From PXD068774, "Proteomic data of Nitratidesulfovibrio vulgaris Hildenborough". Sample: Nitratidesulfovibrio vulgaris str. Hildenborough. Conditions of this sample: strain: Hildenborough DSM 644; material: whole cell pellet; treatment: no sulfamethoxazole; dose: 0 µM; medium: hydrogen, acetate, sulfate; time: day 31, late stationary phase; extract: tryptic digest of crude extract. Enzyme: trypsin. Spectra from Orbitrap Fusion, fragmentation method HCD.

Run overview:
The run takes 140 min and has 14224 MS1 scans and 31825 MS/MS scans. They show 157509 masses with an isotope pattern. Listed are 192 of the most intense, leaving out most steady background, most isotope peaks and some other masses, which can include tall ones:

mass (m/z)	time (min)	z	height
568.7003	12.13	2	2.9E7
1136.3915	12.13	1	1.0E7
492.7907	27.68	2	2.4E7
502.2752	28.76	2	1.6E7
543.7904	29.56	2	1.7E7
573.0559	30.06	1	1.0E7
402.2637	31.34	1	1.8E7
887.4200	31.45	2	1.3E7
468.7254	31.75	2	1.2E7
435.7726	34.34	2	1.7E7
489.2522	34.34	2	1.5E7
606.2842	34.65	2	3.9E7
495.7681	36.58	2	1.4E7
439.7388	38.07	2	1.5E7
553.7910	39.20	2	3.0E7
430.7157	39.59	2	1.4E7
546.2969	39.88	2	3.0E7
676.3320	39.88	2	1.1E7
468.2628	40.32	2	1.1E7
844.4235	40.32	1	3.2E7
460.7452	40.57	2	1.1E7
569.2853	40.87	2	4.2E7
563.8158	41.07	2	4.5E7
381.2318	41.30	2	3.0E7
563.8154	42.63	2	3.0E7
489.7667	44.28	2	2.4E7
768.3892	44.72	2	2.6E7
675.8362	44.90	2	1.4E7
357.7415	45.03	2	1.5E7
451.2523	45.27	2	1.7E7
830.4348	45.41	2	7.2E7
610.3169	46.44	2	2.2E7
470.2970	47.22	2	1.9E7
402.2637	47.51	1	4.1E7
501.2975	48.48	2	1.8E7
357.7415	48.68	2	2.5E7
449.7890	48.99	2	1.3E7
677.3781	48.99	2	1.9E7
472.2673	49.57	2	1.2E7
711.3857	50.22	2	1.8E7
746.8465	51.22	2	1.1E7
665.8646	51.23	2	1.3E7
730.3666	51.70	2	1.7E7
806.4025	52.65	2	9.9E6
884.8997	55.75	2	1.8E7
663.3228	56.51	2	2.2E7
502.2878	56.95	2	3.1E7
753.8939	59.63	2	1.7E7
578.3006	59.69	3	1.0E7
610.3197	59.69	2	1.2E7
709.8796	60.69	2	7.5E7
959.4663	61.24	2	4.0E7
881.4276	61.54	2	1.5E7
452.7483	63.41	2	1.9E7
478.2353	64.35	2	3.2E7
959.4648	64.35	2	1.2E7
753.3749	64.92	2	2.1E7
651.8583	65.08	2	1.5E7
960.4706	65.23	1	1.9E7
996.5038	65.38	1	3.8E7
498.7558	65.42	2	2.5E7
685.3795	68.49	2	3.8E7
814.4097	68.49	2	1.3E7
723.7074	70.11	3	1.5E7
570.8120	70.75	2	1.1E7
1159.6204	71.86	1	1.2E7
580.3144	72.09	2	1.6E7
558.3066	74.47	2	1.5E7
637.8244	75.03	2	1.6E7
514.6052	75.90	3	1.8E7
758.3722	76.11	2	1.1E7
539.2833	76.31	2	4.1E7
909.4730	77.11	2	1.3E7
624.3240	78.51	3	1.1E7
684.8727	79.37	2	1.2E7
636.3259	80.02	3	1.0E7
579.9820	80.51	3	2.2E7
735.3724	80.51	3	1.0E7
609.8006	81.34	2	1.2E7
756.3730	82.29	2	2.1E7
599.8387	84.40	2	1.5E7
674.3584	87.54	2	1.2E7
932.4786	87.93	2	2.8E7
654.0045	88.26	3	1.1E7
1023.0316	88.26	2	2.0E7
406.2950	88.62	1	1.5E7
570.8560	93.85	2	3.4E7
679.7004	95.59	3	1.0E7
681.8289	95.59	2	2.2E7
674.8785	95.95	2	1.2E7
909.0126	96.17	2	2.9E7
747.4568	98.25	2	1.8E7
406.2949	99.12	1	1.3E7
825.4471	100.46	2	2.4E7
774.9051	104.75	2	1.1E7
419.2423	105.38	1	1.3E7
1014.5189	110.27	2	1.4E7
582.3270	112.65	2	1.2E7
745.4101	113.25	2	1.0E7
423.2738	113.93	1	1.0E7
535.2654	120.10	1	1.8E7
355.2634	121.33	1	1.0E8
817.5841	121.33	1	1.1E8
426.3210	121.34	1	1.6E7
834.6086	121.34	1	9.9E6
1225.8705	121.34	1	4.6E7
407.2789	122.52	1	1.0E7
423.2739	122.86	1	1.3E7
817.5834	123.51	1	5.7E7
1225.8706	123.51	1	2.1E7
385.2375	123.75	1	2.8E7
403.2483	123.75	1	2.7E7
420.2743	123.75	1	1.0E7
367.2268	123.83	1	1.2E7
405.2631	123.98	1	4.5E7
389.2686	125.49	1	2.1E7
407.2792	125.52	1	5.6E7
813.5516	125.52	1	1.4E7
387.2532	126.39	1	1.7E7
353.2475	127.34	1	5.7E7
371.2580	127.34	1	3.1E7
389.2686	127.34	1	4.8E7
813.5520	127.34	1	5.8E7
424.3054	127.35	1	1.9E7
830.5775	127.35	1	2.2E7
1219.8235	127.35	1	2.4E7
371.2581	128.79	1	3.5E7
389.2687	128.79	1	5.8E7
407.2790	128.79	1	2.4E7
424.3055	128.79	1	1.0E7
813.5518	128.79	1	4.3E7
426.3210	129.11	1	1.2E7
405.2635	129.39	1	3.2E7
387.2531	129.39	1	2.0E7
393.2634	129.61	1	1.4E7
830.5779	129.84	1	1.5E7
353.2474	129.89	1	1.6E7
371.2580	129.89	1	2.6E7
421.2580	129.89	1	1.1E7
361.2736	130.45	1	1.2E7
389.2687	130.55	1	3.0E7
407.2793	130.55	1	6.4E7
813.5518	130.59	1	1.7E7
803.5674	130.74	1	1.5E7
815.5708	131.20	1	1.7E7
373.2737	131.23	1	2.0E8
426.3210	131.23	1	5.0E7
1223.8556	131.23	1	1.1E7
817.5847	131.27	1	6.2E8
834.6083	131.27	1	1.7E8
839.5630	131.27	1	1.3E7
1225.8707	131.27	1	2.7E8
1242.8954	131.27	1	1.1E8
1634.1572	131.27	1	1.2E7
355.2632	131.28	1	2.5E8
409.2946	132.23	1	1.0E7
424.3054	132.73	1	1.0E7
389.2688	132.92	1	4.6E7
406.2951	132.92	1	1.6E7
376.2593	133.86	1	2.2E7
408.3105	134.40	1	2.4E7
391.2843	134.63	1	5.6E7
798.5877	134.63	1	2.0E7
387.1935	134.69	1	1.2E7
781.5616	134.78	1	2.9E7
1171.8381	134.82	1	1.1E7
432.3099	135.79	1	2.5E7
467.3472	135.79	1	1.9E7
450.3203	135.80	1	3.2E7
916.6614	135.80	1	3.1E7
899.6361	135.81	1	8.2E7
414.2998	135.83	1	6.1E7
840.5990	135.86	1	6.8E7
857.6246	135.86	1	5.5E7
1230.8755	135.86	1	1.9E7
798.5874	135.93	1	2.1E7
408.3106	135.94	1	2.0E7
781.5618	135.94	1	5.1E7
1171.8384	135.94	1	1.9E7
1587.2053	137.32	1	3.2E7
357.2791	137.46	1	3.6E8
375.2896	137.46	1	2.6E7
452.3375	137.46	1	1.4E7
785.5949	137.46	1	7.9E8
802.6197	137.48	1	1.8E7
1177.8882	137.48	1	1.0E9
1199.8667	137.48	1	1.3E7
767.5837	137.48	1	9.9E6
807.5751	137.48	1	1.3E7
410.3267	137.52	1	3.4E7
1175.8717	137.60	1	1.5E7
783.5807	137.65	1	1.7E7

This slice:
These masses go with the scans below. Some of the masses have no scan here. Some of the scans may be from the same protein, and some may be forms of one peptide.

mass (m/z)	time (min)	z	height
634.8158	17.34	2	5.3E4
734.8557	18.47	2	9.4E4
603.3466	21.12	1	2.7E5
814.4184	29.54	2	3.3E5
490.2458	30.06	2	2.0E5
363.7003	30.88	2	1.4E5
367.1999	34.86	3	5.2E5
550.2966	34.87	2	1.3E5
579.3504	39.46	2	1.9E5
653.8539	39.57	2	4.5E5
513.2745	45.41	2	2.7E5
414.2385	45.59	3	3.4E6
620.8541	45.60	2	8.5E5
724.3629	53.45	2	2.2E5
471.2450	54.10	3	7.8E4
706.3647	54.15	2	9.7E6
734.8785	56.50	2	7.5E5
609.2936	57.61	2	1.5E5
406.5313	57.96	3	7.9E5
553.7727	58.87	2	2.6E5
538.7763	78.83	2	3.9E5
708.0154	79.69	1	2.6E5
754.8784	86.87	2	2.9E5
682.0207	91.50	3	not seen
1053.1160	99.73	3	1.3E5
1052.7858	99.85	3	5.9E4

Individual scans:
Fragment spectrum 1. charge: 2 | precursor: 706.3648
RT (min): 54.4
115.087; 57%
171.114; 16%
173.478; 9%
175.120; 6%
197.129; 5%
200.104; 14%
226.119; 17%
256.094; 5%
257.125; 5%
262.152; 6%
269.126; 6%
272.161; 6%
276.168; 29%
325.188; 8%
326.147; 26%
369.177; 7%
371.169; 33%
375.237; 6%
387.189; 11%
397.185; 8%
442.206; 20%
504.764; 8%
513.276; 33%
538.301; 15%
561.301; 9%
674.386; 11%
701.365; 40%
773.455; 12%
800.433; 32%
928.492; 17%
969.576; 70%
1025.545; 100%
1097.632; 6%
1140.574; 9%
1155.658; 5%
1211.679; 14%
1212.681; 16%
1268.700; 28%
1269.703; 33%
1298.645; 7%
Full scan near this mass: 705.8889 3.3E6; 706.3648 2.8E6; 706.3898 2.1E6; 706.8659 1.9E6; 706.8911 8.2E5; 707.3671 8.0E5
Leading candidate: LGTDPQVYYLSR (0.99)
Annotation: 171.114 -> b2, 175.120 -> y1, 226.119 -> internal-PQ, 262.152 -> y2, 272.161 -> b3, 325.188 -> internal-PQV, 369.177 -> b4-H2O, 375.237 -> y3, 387.189 -> b4, 504.764 -> y8-NH3^2, 513.276 -> y8^2, 538.301 -> y4, 701.365 -> y5, 800.433 -> y6, 928.492 -> y7, 1025.545 -> y8, 1140.574 -> y9, 1298.645 -> y11

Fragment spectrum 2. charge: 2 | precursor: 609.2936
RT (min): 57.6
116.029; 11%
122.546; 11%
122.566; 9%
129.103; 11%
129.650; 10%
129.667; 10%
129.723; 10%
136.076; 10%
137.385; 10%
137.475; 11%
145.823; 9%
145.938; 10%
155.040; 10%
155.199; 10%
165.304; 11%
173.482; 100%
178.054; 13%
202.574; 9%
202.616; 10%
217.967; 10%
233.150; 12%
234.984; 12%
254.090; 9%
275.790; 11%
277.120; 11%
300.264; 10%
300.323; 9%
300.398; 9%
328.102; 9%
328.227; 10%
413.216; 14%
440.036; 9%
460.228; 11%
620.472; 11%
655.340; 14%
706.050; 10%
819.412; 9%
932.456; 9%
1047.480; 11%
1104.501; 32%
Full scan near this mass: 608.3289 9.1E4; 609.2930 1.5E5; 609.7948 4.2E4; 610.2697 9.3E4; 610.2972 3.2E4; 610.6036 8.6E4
Leading candidate: LGDNYLEHEK (0.99)
Annotation: 129.103 -> y1-H2O, 136.076 -> immonium Y, 413.216 -> y3, 655.340 -> y5, 932.456 -> y7, 1047.480 -> y8, 1104.501 -> y9

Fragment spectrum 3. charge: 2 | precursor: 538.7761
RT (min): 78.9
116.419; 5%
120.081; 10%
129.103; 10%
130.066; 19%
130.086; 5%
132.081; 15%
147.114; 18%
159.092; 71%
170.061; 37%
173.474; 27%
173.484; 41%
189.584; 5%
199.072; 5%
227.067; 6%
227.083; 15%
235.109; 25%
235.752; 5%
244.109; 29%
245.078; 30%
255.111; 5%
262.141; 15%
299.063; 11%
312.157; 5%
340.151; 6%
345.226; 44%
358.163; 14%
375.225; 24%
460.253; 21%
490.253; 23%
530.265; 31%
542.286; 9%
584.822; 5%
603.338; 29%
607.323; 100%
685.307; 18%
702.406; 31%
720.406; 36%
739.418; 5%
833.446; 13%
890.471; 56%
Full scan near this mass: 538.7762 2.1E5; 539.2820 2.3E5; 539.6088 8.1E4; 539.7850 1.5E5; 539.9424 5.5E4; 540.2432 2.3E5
Leading candidate: WGMVIDLDK (0.99)
Annotation: 129.103 -> y1-H2O, 130.086 -> y1-NH3, 147.114 -> y1, 159.092 -> immonium W, 244.109 -> b2, 262.141 -> y2, 375.225 -> y3, 490.253 -> y4, 530.265 -> precursor-NH3^2, 603.338 -> y5, 702.406 -> y6, 833.446 -> y7, 890.471 -> y8
Another precursor seems to contribute: EDLIFDLGR (2+, m/z 539.28): 245.078 -> b2, 345.226 -> y3, 358.163 -> b3, 460.253 -> y4, 607.323 -> y5, 720.406 -> y6

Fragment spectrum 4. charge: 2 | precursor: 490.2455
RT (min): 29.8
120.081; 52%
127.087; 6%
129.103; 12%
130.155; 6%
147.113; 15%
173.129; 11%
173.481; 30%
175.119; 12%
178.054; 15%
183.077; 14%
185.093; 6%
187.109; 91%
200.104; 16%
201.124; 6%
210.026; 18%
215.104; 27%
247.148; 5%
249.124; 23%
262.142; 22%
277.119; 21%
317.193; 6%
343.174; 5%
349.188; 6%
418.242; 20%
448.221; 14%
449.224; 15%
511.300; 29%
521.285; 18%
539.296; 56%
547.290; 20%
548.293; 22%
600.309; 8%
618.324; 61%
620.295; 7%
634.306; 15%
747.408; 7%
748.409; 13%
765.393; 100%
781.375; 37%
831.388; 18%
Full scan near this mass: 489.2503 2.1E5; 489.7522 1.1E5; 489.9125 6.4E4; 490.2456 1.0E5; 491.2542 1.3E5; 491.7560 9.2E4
Leading candidate: DVFEATAAR (0.99)
Annotation: 120.081 -> immonium F, 175.119 -> y1, 187.109 -> a2, 215.104 -> b2, 249.124 -> internal-FE-CO, 277.119 -> internal-FE, 317.193 -> y3, 418.242 -> y4, 600.309 -> y6-H2O, 618.324 -> y6, 765.393 -> y7

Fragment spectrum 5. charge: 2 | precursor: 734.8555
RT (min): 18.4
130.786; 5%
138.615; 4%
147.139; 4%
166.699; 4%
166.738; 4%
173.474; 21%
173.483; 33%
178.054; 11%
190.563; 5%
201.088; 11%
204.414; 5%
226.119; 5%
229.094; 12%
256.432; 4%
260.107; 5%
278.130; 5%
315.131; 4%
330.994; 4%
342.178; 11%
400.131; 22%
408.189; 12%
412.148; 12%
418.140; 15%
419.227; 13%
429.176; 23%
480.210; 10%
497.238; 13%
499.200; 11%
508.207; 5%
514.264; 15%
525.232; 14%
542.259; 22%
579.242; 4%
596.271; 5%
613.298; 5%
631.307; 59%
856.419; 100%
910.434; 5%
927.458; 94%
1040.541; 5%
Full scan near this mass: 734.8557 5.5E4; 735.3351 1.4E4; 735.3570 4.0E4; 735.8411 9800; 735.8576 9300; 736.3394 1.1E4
Leading candidate: AENNIAPQPDASNK (0.99)
Annotation: 201.088 -> b2, 226.119 -> internal-PQ, 229.094 -> internal-NN, 315.131 -> b3, 342.178 -> internal-NNI, 412.148 -> b4-NH3, 419.227 -> y4, 429.176 -> b4, 514.264 -> a5, 525.232 -> b5-NH3, 542.259 -> b5, 596.271 -> b6-NH3, 613.298 -> b6, 631.307 -> y6, 856.419 -> y8, 910.434 -> y9-NH3, 927.458 -> y9, 1040.541 -> y10

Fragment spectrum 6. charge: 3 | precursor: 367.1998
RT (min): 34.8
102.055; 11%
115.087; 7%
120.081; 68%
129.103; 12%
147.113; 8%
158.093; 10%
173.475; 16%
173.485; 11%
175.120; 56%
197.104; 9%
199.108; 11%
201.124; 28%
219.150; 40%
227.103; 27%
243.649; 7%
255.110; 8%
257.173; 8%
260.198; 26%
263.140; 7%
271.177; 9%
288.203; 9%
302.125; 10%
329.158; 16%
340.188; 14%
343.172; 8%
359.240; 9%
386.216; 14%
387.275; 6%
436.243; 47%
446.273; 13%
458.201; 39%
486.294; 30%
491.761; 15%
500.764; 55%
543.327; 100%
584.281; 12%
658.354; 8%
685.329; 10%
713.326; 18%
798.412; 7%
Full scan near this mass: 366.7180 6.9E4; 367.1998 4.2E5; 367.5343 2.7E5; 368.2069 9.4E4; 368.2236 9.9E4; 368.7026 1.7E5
Leading candidate: VEGRDPSALR (0.99)
Annotation: 102.055 -> immonium E, 158.093 -> y1-NH3, 175.120 -> y1, 201.124 -> a2, 271.177 -> y2-NH3, 288.203 -> y2, 329.158 -> internal-GRD, 343.172 -> internal-EGR, 359.240 -> y3, 436.243 -> y8^2, 446.273 -> y4, 458.201 -> internal-EGRD, 491.761 -> y9-H2O^2, 500.764 -> y9^2, 543.327 -> y5, 658.354 -> y6

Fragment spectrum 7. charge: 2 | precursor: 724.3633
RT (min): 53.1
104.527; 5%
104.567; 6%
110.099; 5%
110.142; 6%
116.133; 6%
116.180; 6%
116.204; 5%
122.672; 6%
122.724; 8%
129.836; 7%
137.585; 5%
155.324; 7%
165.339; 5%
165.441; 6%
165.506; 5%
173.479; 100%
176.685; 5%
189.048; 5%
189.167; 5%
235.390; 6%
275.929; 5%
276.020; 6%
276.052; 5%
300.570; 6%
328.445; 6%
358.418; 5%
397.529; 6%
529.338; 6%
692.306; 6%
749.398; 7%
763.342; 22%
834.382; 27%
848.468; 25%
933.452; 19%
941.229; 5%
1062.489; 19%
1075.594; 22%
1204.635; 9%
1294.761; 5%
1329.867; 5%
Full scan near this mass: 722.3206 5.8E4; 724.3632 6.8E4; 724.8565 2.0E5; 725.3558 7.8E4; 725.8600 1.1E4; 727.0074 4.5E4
Leading candidate: NEEGGIVSQVYPR (0.90)
Annotation: 749.398 -> y6, 848.468 -> y7, 1075.594 -> y10, 1204.635 -> y11
Another precursor seems to contribute: TATLEVAAMADEAR (2+, m/z 724.86): 692.306 -> y6, 763.342 -> y7, 834.382 -> y8, 933.452 -> y9, 1062.489 -> y10

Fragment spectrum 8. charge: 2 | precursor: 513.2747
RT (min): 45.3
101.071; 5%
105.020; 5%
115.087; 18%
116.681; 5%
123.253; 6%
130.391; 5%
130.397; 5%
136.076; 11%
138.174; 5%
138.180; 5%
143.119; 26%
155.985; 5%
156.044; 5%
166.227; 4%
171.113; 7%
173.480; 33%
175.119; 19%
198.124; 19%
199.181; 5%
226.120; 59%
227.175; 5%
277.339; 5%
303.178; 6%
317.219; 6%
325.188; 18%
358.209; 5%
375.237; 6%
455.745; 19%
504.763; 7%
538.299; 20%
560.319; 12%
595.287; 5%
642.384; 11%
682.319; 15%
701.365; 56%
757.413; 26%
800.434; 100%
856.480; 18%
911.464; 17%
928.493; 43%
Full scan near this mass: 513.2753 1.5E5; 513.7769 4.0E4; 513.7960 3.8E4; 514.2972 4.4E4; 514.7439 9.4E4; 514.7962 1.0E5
Against scan 1, this peptide measures about 386.18 Da lighter. Shared peaks include that scan's y1, y3, y4, y5, y6 and y7.
Leading candidate: PQVYYLSR (0.99)
Annotation: 101.071 -> immonium Q, 136.076 -> immonium Y, 175.119 -> y1, 198.124 -> a2, 226.120 -> b2, 325.188 -> b3, 358.209 -> y3-NH3, 375.237 -> y3, 455.745 -> y7-H2O^2, 504.763 -> precursor-NH3^2, 538.299 -> y4, 701.365 -> y5, 800.434 -> y6, 911.464 -> y7-NH3, 928.493 -> y7

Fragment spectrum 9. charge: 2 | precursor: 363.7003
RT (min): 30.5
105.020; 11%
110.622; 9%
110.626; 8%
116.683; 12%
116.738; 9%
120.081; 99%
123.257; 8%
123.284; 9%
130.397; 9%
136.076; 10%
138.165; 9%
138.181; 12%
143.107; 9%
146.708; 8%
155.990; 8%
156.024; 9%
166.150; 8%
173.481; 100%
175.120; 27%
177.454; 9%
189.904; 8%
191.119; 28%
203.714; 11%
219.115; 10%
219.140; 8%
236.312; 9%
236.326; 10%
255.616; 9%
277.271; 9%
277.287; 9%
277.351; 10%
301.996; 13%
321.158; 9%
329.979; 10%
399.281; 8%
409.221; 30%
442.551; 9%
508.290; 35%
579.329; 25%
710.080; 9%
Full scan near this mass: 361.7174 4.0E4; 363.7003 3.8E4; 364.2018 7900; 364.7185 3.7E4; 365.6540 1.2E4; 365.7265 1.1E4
Leading candidate: unknown

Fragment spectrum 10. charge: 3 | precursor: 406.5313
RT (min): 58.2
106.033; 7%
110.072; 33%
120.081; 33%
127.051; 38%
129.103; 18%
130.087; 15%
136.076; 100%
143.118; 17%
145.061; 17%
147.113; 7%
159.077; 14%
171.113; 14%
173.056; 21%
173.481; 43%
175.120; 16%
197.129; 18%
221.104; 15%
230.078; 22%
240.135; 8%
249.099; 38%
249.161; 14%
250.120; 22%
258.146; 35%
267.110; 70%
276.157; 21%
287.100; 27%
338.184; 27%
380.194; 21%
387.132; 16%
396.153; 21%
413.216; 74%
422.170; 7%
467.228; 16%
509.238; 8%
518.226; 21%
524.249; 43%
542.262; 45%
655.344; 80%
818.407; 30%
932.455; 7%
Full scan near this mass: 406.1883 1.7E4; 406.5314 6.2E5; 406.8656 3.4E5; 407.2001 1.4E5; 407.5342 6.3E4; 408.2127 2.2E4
The same neutral mass as scan 2, at another charge. The peaks in common include that scan's y3, y5 and y7.
Leading candidate: LGDNYLEHEK (0.99)
Annotation: 110.072 -> immonium H, 129.103 -> y1-H2O, 130.087 -> y1-NH3, 136.076 -> immonium Y, 143.118 -> a2, 145.061 -> internal-GD-CO, 147.113 -> y1, 171.113 -> b2, 173.056 -> internal-GD, 230.078 -> internal-DN, 249.099 -> internal-EH-H2O, 258.146 -> a3, 267.110 -> internal-EH, 276.157 -> y2, 287.100 -> internal-GDN, 380.194 -> internal-LEH, 396.153 -> internal-EHE, 413.216 -> y3, 509.238 -> internal-LEHE, 524.249 -> y4-H2O, 542.262 -> y4, 655.344 -> y5, 818.407 -> y6, 932.455 -> y7

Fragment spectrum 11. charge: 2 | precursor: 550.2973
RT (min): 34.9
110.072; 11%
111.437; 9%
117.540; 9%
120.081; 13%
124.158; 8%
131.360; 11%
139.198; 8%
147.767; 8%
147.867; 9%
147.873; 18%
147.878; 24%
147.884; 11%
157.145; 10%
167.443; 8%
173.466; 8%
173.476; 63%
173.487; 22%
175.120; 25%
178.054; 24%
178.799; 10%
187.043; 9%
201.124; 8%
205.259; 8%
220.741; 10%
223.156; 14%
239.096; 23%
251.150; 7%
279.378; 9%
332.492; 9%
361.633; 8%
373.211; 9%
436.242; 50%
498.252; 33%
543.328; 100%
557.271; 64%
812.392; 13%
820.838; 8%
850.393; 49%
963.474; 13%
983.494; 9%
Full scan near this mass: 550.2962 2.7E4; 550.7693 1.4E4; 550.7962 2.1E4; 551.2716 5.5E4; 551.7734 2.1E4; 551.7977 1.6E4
The same neutral mass as scan 6, in a different charge state and at about the same time. The peaks in common include scan 6's y1, y5 and y8^2.
Leading candidate: VEGRDPSALR (0.90)
Annotation: 175.120 -> y1, 201.124 -> a2, 436.242 -> y8^2, 543.328 -> y5, 557.271 -> b5, 812.392 -> b8, 983.494 -> y9-NH3

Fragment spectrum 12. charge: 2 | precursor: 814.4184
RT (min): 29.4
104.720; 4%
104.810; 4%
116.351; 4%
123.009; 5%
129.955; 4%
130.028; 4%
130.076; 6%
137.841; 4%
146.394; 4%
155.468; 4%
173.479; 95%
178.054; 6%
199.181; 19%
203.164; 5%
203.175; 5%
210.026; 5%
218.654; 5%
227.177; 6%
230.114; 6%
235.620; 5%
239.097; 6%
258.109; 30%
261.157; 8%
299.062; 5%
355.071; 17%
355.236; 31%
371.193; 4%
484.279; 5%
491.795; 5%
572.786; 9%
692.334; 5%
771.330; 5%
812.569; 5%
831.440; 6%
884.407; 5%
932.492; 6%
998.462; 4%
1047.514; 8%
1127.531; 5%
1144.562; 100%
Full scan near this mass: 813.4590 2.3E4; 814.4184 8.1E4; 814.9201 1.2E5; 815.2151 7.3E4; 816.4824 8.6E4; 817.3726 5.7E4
Leading candidate: IIQEPDTGQSNAINK (0.99)
Annotation: 199.181 -> a2, 227.177 -> b2, 230.114 -> internal-QE-CO, 258.109 -> internal-QE, 261.157 -> y2, 355.236 -> b3, 371.193 -> internal-IQE, 484.279 -> b4, 572.786 -> y11^2, 692.334 -> y13-H2O^2, 831.440 -> y8, 932.492 -> y9, 1047.514 -> y10, 1127.531 -> y11-NH3, 1144.562 -> y11

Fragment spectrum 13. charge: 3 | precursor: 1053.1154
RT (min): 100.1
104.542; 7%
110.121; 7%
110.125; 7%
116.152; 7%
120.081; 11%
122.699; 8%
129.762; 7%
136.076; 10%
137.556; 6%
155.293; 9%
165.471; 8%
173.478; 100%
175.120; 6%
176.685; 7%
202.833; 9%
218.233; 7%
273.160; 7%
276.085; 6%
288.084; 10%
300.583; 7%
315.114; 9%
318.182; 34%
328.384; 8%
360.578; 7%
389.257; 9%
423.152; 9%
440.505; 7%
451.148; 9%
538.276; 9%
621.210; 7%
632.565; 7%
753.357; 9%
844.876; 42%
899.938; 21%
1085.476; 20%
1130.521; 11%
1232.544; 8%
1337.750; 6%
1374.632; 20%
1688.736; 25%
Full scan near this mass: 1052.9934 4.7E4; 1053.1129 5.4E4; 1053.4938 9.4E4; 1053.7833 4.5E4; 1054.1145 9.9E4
Leading candidate: DGDYVTSC[Carbamidomethyl]TEAC[Carbamidomethyl]PN[Deamidated]GAIIFGDFNNPEHR (0.80)
Annotation: 120.081 -> immonium F, 136.076 -> immonium Y, 175.120 -> y1, 288.084 -> b3, 318.182 -> internal-IFG, 423.152 -> a4, 451.148 -> b4, 538.276 -> y4, 899.938 -> y16^2, 1085.476 -> y9, 1130.521 -> y20^2, 1232.544 -> y10

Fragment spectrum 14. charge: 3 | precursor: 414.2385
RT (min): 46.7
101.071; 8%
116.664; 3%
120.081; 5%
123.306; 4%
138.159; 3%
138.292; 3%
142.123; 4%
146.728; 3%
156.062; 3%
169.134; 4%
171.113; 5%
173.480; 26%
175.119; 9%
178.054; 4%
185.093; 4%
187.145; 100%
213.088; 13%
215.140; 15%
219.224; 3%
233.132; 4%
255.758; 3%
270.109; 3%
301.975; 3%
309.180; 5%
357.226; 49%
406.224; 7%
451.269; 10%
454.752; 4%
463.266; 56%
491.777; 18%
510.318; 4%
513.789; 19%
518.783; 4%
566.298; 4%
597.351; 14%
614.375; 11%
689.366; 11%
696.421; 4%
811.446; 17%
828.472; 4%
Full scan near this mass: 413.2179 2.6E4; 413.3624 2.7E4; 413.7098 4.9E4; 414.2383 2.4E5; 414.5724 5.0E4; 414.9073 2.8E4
Leading candidate: TLTPDVSVRPR (0.99)
Annotation: 175.119 -> y1, 185.093 -> internal-PD-CO, 187.145 -> a2, 213.088 -> internal-PD, 215.140 -> b2, 309.180 -> y8^3, 357.226 -> y6^2, 406.224 -> y7-NH3^2, 454.752 -> y8-NH3^2, 463.266 -> y8^2, 510.318 -> y4-NH3, 513.789 -> y9^2, 597.351 -> y5-NH3, 614.375 -> y5, 696.421 -> y6-NH3, 811.446 -> y7-NH3, 828.472 -> y7

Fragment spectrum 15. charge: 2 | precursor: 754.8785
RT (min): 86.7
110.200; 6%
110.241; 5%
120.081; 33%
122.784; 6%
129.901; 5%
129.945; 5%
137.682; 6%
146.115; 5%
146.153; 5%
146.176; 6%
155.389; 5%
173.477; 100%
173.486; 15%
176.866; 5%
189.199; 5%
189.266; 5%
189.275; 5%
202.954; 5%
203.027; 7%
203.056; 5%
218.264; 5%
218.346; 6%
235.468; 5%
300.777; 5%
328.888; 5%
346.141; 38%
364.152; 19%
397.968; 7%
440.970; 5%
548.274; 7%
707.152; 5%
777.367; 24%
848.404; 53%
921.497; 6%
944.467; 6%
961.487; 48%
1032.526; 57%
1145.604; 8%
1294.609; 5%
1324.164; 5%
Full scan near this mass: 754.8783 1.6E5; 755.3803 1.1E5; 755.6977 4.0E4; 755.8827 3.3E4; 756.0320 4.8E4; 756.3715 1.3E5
Leading candidate: DTFLALANSNWTR (0.90)
Annotation: 120.081 -> immonium F, 346.141 -> b3-H2O, 364.152 -> b3, 548.274 -> b5, 777.367 -> y6, 848.404 -> y7, 944.467 -> y8-NH3, 961.487 -> y8, 1032.526 -> y9, 1145.604 -> y10

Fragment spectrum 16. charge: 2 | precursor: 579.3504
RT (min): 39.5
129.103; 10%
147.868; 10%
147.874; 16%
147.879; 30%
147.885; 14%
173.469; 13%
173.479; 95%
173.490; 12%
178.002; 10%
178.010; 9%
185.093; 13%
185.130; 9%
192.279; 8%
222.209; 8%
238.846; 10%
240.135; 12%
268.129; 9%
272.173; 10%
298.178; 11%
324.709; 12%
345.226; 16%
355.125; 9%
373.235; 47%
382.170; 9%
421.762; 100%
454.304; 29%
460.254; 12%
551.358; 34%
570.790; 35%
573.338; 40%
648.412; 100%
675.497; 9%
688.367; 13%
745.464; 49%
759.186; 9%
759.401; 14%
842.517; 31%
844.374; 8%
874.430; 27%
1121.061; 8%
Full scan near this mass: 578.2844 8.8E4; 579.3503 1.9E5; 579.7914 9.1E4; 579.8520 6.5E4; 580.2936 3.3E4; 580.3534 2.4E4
Leading candidate: TTLPPPPPPLK (0.99)
Annotation: 129.103 -> y1-H2O, 185.093 -> b2-H2O, 298.178 -> b3-H2O, 324.709 -> y6^2, 373.235 -> y7^2, 421.762 -> y8^2, 454.304 -> y4, 551.358 -> y5, 648.412 -> y6, 745.464 -> y7, 842.517 -> y8

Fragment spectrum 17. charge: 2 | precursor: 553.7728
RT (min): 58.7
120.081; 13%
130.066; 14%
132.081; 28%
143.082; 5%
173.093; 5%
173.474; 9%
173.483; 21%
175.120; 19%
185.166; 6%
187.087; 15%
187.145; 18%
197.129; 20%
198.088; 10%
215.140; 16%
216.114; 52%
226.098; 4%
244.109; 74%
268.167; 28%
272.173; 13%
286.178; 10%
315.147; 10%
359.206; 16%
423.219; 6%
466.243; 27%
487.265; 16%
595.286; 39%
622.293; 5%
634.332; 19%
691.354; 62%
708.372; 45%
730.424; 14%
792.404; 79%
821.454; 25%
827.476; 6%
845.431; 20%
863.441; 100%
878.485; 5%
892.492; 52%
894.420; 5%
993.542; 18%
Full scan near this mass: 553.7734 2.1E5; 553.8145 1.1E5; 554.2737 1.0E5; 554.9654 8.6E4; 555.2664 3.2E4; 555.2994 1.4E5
Leading candidate: GWATGFQSPR (0.99)
Annotation: 120.081 -> immonium F, 173.093 -> internal-AT, 175.120 -> y1, 216.114 -> a2, 226.098 -> b2-H2O, 244.109 -> b2, 272.173 -> y2, 315.147 -> b3, 359.206 -> y3, 423.219 -> y8-H2O^2, 487.265 -> y4, 634.332 -> y5, 691.354 -> y6, 792.404 -> y7, 845.431 -> y8-H2O, 863.441 -> y8
Another precursor seems to contribute: LTALLEGAYR (2+, m/z 553.81): 215.140 -> b2, 286.178 -> b3, 466.243 -> y4, 595.286 -> y5, 708.372 -> y6, 821.454 -> y7, 892.492 -> y8, 993.542 -> y9

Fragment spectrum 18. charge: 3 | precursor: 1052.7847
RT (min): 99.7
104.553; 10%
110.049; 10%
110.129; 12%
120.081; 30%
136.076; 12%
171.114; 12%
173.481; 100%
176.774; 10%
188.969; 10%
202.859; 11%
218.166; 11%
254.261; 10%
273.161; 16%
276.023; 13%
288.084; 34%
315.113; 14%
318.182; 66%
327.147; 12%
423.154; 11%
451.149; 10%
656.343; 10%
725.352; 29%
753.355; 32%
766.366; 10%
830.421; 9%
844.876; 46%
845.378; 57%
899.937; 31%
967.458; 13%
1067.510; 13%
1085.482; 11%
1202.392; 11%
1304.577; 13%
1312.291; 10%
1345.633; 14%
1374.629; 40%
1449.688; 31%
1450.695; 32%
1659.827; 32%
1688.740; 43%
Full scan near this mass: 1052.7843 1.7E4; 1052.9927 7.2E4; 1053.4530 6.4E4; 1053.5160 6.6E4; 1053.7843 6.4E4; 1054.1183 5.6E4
Leading candidate: DGDYVTSC[Carbamidomethyl]TEAC[Carbamidomethyl]PNGAIIFGDFNNPEHR (0.60)
Annotation: 120.081 -> immonium F, 136.076 -> immonium Y, 288.084 -> b3, 423.154 -> a4, 451.149 -> b4, 766.366 -> y6, 1085.482 -> y9, 1345.633 -> y11
Another precursor seems to contribute: VAFVPGC[Carbamidomethyl]PFYVDGTDTGFR (2+, m/z 1052.99): 171.114 -> b2, 318.182 -> b3, 753.355 -> y7, 967.458 -> y9, 1688.740 -> y15

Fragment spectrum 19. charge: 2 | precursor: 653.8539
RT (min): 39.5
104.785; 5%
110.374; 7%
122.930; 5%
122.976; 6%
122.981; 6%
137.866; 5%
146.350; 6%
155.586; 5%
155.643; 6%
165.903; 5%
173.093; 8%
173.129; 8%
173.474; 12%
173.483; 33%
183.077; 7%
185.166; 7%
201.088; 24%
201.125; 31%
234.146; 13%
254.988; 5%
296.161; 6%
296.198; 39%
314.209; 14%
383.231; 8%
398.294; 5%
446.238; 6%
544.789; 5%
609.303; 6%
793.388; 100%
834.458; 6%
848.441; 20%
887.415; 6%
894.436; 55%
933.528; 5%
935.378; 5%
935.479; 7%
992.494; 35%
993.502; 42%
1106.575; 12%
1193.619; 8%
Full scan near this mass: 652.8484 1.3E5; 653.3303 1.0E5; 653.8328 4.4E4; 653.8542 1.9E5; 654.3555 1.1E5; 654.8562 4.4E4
Leading candidate: ISIVTPSYNNAK (0.99)
Annotation: 173.129 -> a2, 201.125 -> b2, 296.198 -> b3-H2O, 314.209 -> b3, 446.238 -> y4, 544.789 -> y10-H2O^2, 609.303 -> y5, 793.388 -> y7, 894.436 -> y8, 993.502 -> y9, 1193.619 -> y11

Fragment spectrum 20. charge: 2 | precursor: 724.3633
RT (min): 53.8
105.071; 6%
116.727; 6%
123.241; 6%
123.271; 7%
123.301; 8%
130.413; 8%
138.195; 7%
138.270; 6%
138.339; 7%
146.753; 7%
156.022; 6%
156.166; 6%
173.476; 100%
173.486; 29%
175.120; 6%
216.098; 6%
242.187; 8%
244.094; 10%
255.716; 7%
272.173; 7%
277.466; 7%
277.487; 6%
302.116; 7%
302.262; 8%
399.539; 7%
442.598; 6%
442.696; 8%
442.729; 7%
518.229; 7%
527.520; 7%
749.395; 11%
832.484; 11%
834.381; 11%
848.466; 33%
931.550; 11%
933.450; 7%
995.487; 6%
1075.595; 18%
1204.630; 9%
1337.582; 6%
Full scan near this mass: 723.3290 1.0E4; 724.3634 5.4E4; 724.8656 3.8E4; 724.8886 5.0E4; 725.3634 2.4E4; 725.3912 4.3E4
The same precursor as scan 7. The peaks in common include scan 7's y6, y7, y10 and y11.
Leading candidate: NEEGGIVSQVYPR (0.99)
Annotation: 175.120 -> y1, 216.098 -> a2, 244.094 -> b2, 272.173 -> y2, 749.395 -> y6, 848.466 -> y7, 995.487 -> b10-H2O, 1075.595 -> y10, 1204.630 -> y11

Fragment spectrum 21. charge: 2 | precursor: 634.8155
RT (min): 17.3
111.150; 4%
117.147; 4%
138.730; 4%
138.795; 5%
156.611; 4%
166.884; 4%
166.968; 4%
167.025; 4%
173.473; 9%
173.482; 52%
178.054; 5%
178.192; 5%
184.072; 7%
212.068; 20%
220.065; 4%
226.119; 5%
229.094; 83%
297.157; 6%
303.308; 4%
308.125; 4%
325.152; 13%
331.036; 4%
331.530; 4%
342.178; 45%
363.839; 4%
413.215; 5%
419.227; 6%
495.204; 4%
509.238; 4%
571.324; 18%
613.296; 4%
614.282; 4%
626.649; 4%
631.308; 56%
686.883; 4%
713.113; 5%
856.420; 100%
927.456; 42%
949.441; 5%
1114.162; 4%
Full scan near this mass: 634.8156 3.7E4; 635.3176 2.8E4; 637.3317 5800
Compared with scan 5, this peptide measures about 200.08 Da lighter. The peaks in common include that scan's y4, y6, y8 and y9. Shifted by that mass: that scan's b4 to 229.094 (b2 here), b5 to 342.178 (b3 here), b6 to 413.215 (b4 here).
Leading candidate: NNIAPQPDASNK (0.90)
Annotation: 212.068 -> b2-NH3, 226.119 -> internal-PQ, 229.094 -> b2, 297.157 -> internal-APQ, 325.152 -> b3-NH3, 342.178 -> b3, 413.215 -> b4, 419.227 -> y4, 509.238 -> internal-PQPDA, 613.296 -> y6-H2O, 614.282 -> y6-NH3, 631.308 -> y6, 856.420 -> y8, 927.456 -> y9

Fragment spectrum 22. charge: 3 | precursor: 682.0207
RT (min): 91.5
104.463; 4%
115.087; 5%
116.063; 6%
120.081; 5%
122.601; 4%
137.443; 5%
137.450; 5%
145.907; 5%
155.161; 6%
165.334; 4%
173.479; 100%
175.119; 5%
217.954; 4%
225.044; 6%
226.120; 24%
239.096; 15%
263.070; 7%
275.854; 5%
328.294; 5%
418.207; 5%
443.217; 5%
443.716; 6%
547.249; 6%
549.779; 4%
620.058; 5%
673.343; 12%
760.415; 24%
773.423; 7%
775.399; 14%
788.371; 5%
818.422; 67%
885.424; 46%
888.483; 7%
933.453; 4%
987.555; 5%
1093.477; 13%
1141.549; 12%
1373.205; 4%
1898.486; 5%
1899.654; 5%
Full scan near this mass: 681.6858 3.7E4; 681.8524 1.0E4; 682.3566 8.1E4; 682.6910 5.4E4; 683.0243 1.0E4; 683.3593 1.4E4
Leading candidate: NQHPVAIPSTLPDGSAWPR isolated at M+1 (0.90)
Annotation: 175.119 -> y1, 443.217 -> y8^2, 443.716 -> y8^2 isotope, 673.343 -> y6, 760.415 -> b7, 775.399 -> y15-NH3^2, 788.371 -> y7, 885.424 -> y8

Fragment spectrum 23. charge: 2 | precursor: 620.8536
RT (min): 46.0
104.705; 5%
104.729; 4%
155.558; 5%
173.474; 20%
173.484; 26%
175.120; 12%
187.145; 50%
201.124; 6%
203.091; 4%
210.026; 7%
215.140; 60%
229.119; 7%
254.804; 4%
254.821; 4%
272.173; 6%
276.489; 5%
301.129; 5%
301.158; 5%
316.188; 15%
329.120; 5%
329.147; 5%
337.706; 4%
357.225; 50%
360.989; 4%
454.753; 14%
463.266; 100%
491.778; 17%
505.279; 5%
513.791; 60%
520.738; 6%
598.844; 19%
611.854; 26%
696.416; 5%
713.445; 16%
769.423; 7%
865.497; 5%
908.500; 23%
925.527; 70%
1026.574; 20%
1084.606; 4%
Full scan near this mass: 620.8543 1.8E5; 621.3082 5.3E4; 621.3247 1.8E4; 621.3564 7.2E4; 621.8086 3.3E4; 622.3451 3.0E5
Same neutral mass as scan 14, in a different charge state. Recurring here: that scan's b2, y1, y6^2, y8^2 and y9^2.
Leading candidate: TLTPDVSVRPR (0.99)
Annotation: 175.120 -> y1, 187.145 -> a2, 215.140 -> b2, 272.173 -> y2, 316.188 -> b3, 357.225 -> y6^2, 454.753 -> y8-NH3^2, 463.266 -> y8^2, 505.279 -> y9-NH3^2, 513.791 -> y9^2, 611.854 -> precursor-H2O^2, 696.416 -> y6-NH3, 713.445 -> y6, 908.500 -> y8-NH3, 925.527 -> y8, 1026.574 -> y9

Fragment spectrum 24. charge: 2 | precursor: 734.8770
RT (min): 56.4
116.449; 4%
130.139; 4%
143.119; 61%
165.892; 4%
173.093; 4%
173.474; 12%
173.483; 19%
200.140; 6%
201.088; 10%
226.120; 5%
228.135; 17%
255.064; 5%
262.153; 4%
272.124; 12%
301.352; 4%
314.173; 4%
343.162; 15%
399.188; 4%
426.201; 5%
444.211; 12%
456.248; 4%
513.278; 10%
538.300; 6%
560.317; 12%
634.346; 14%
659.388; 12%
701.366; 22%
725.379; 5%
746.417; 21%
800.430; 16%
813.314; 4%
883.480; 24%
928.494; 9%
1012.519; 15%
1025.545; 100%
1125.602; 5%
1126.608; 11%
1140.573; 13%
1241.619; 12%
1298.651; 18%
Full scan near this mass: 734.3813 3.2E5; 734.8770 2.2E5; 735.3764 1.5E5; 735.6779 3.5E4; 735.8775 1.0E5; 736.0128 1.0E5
Compared with scan 1, this peptide measures about 57.02 Da heavier. Shared peaks include scan 1's y4, y5, y6, y7, y8, y8^2, y9 and y11. Moved by the same mass: that scan's b2 to 228.135, b4 to 444.211.
Leading candidate: [Carbamidomethyl]-LGTDPQVYYLSR (0.85)
Annotation: 143.119 -> a1, 200.140 -> a2, 226.120 -> internal-PQ, 228.135 -> b2, 262.153 -> y2, 426.201 -> b4-H2O, 444.211 -> b4, 513.278 -> y8^2, 538.300 -> y4, 701.366 -> y5, 800.430 -> y6, 928.494 -> y7, 1025.545 -> y8, 1140.573 -> y9, 1241.619 -> y10, 1298.651 -> y11

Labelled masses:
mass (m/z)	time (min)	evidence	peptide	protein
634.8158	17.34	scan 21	NNIAPQPDASNK	qrcC
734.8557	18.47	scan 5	AENNIAPQPDASNK	qrcC
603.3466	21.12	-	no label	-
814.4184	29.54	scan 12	IIQEPDTGQSNAINK	Glycosyl transferase, group 1/2 family protein (Q72WL8)
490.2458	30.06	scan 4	DVFEATAAR	Glycosyl transferase, group 1/2 family protein (Q72WL8)
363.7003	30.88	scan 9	no label	-
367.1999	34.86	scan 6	VEGRDPSALR	qrcC
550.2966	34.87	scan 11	VEGRDPSALR	qrcC
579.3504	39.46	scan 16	TTLPPPPPPLK	Glycosyl transferase, group 1/2 family protein (Q72WL8)
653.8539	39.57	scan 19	ISIVTPSYNNAK	Glycosyl transferase, group 1/2 family protein (Q72WL8)
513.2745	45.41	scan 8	PQVYYLSR	qrcC
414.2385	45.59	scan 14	TLTPDVSVRPR	qrcC
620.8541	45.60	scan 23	TLTPDVSVRPR	qrcC
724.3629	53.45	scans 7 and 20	NEEGGIVSQVYPR	qrcC
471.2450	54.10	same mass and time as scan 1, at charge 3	LGTDPQVYYLSR	qrcC
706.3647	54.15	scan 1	LGTDPQVYYLSR	qrcC
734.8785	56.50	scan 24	[Carbamidomethyl]-LGTDPQVYYLSR	qrcC
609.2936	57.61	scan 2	LGDNYLEHEK	qrcC
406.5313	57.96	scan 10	LGDNYLEHEK	qrcC
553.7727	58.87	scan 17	GWATGFQSPR	Glycosyl transferase, group 1/2 family protein (Q72WL8)
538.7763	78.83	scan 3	WGMVIDLDK	qrcC
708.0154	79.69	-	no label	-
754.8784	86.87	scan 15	DTFLALANSNWTR	Glycosyl transferase, group 1/2 family protein (Q72WL8)
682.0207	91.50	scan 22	NQHPVAIPSTLPDGSAWPR isolated at M+1	Glycosyl transferase, group 1/2 family protein (Q72WL8)
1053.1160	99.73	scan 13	DGDYVTSC[Carbamidomethyl]TEAC[Carbamidomethyl]PN[Deamidated]GAIIFGDFNNPEHR (uncertain)	qrcC, if the peptide is right
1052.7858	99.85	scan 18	DGDYVTSC[Carbamidomethyl]TEAC[Carbamidomethyl]PNGAIIFGDFNNPEHR (uncertain)	qrcC, if the peptide is right

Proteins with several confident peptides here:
- Scans 1, 2, 3, 5, 6, 7, 8, 10, 11, 14, 20, 21, 23 and 24: 9 peptides of Menaquinone reductase, iron-sulfur cluster-binding subunit (qrcC, Q72E85). These scans cover residues 11-19, 32-45, 95-107, 139-149, 171-180, 225-236 and 243-252 of its 255 residues. Scans 13 and 18 may belong here too.
- Scans 4, 12, 15, 16, 17, 19 and 22: 7 peptides of Glycosyl transferase, group 1/2 family protein (DVUA0071, Q72WL8). These scans cover residues 8-38, 82-96, 267-277, 310-328 and 426-438 of its 718 residues.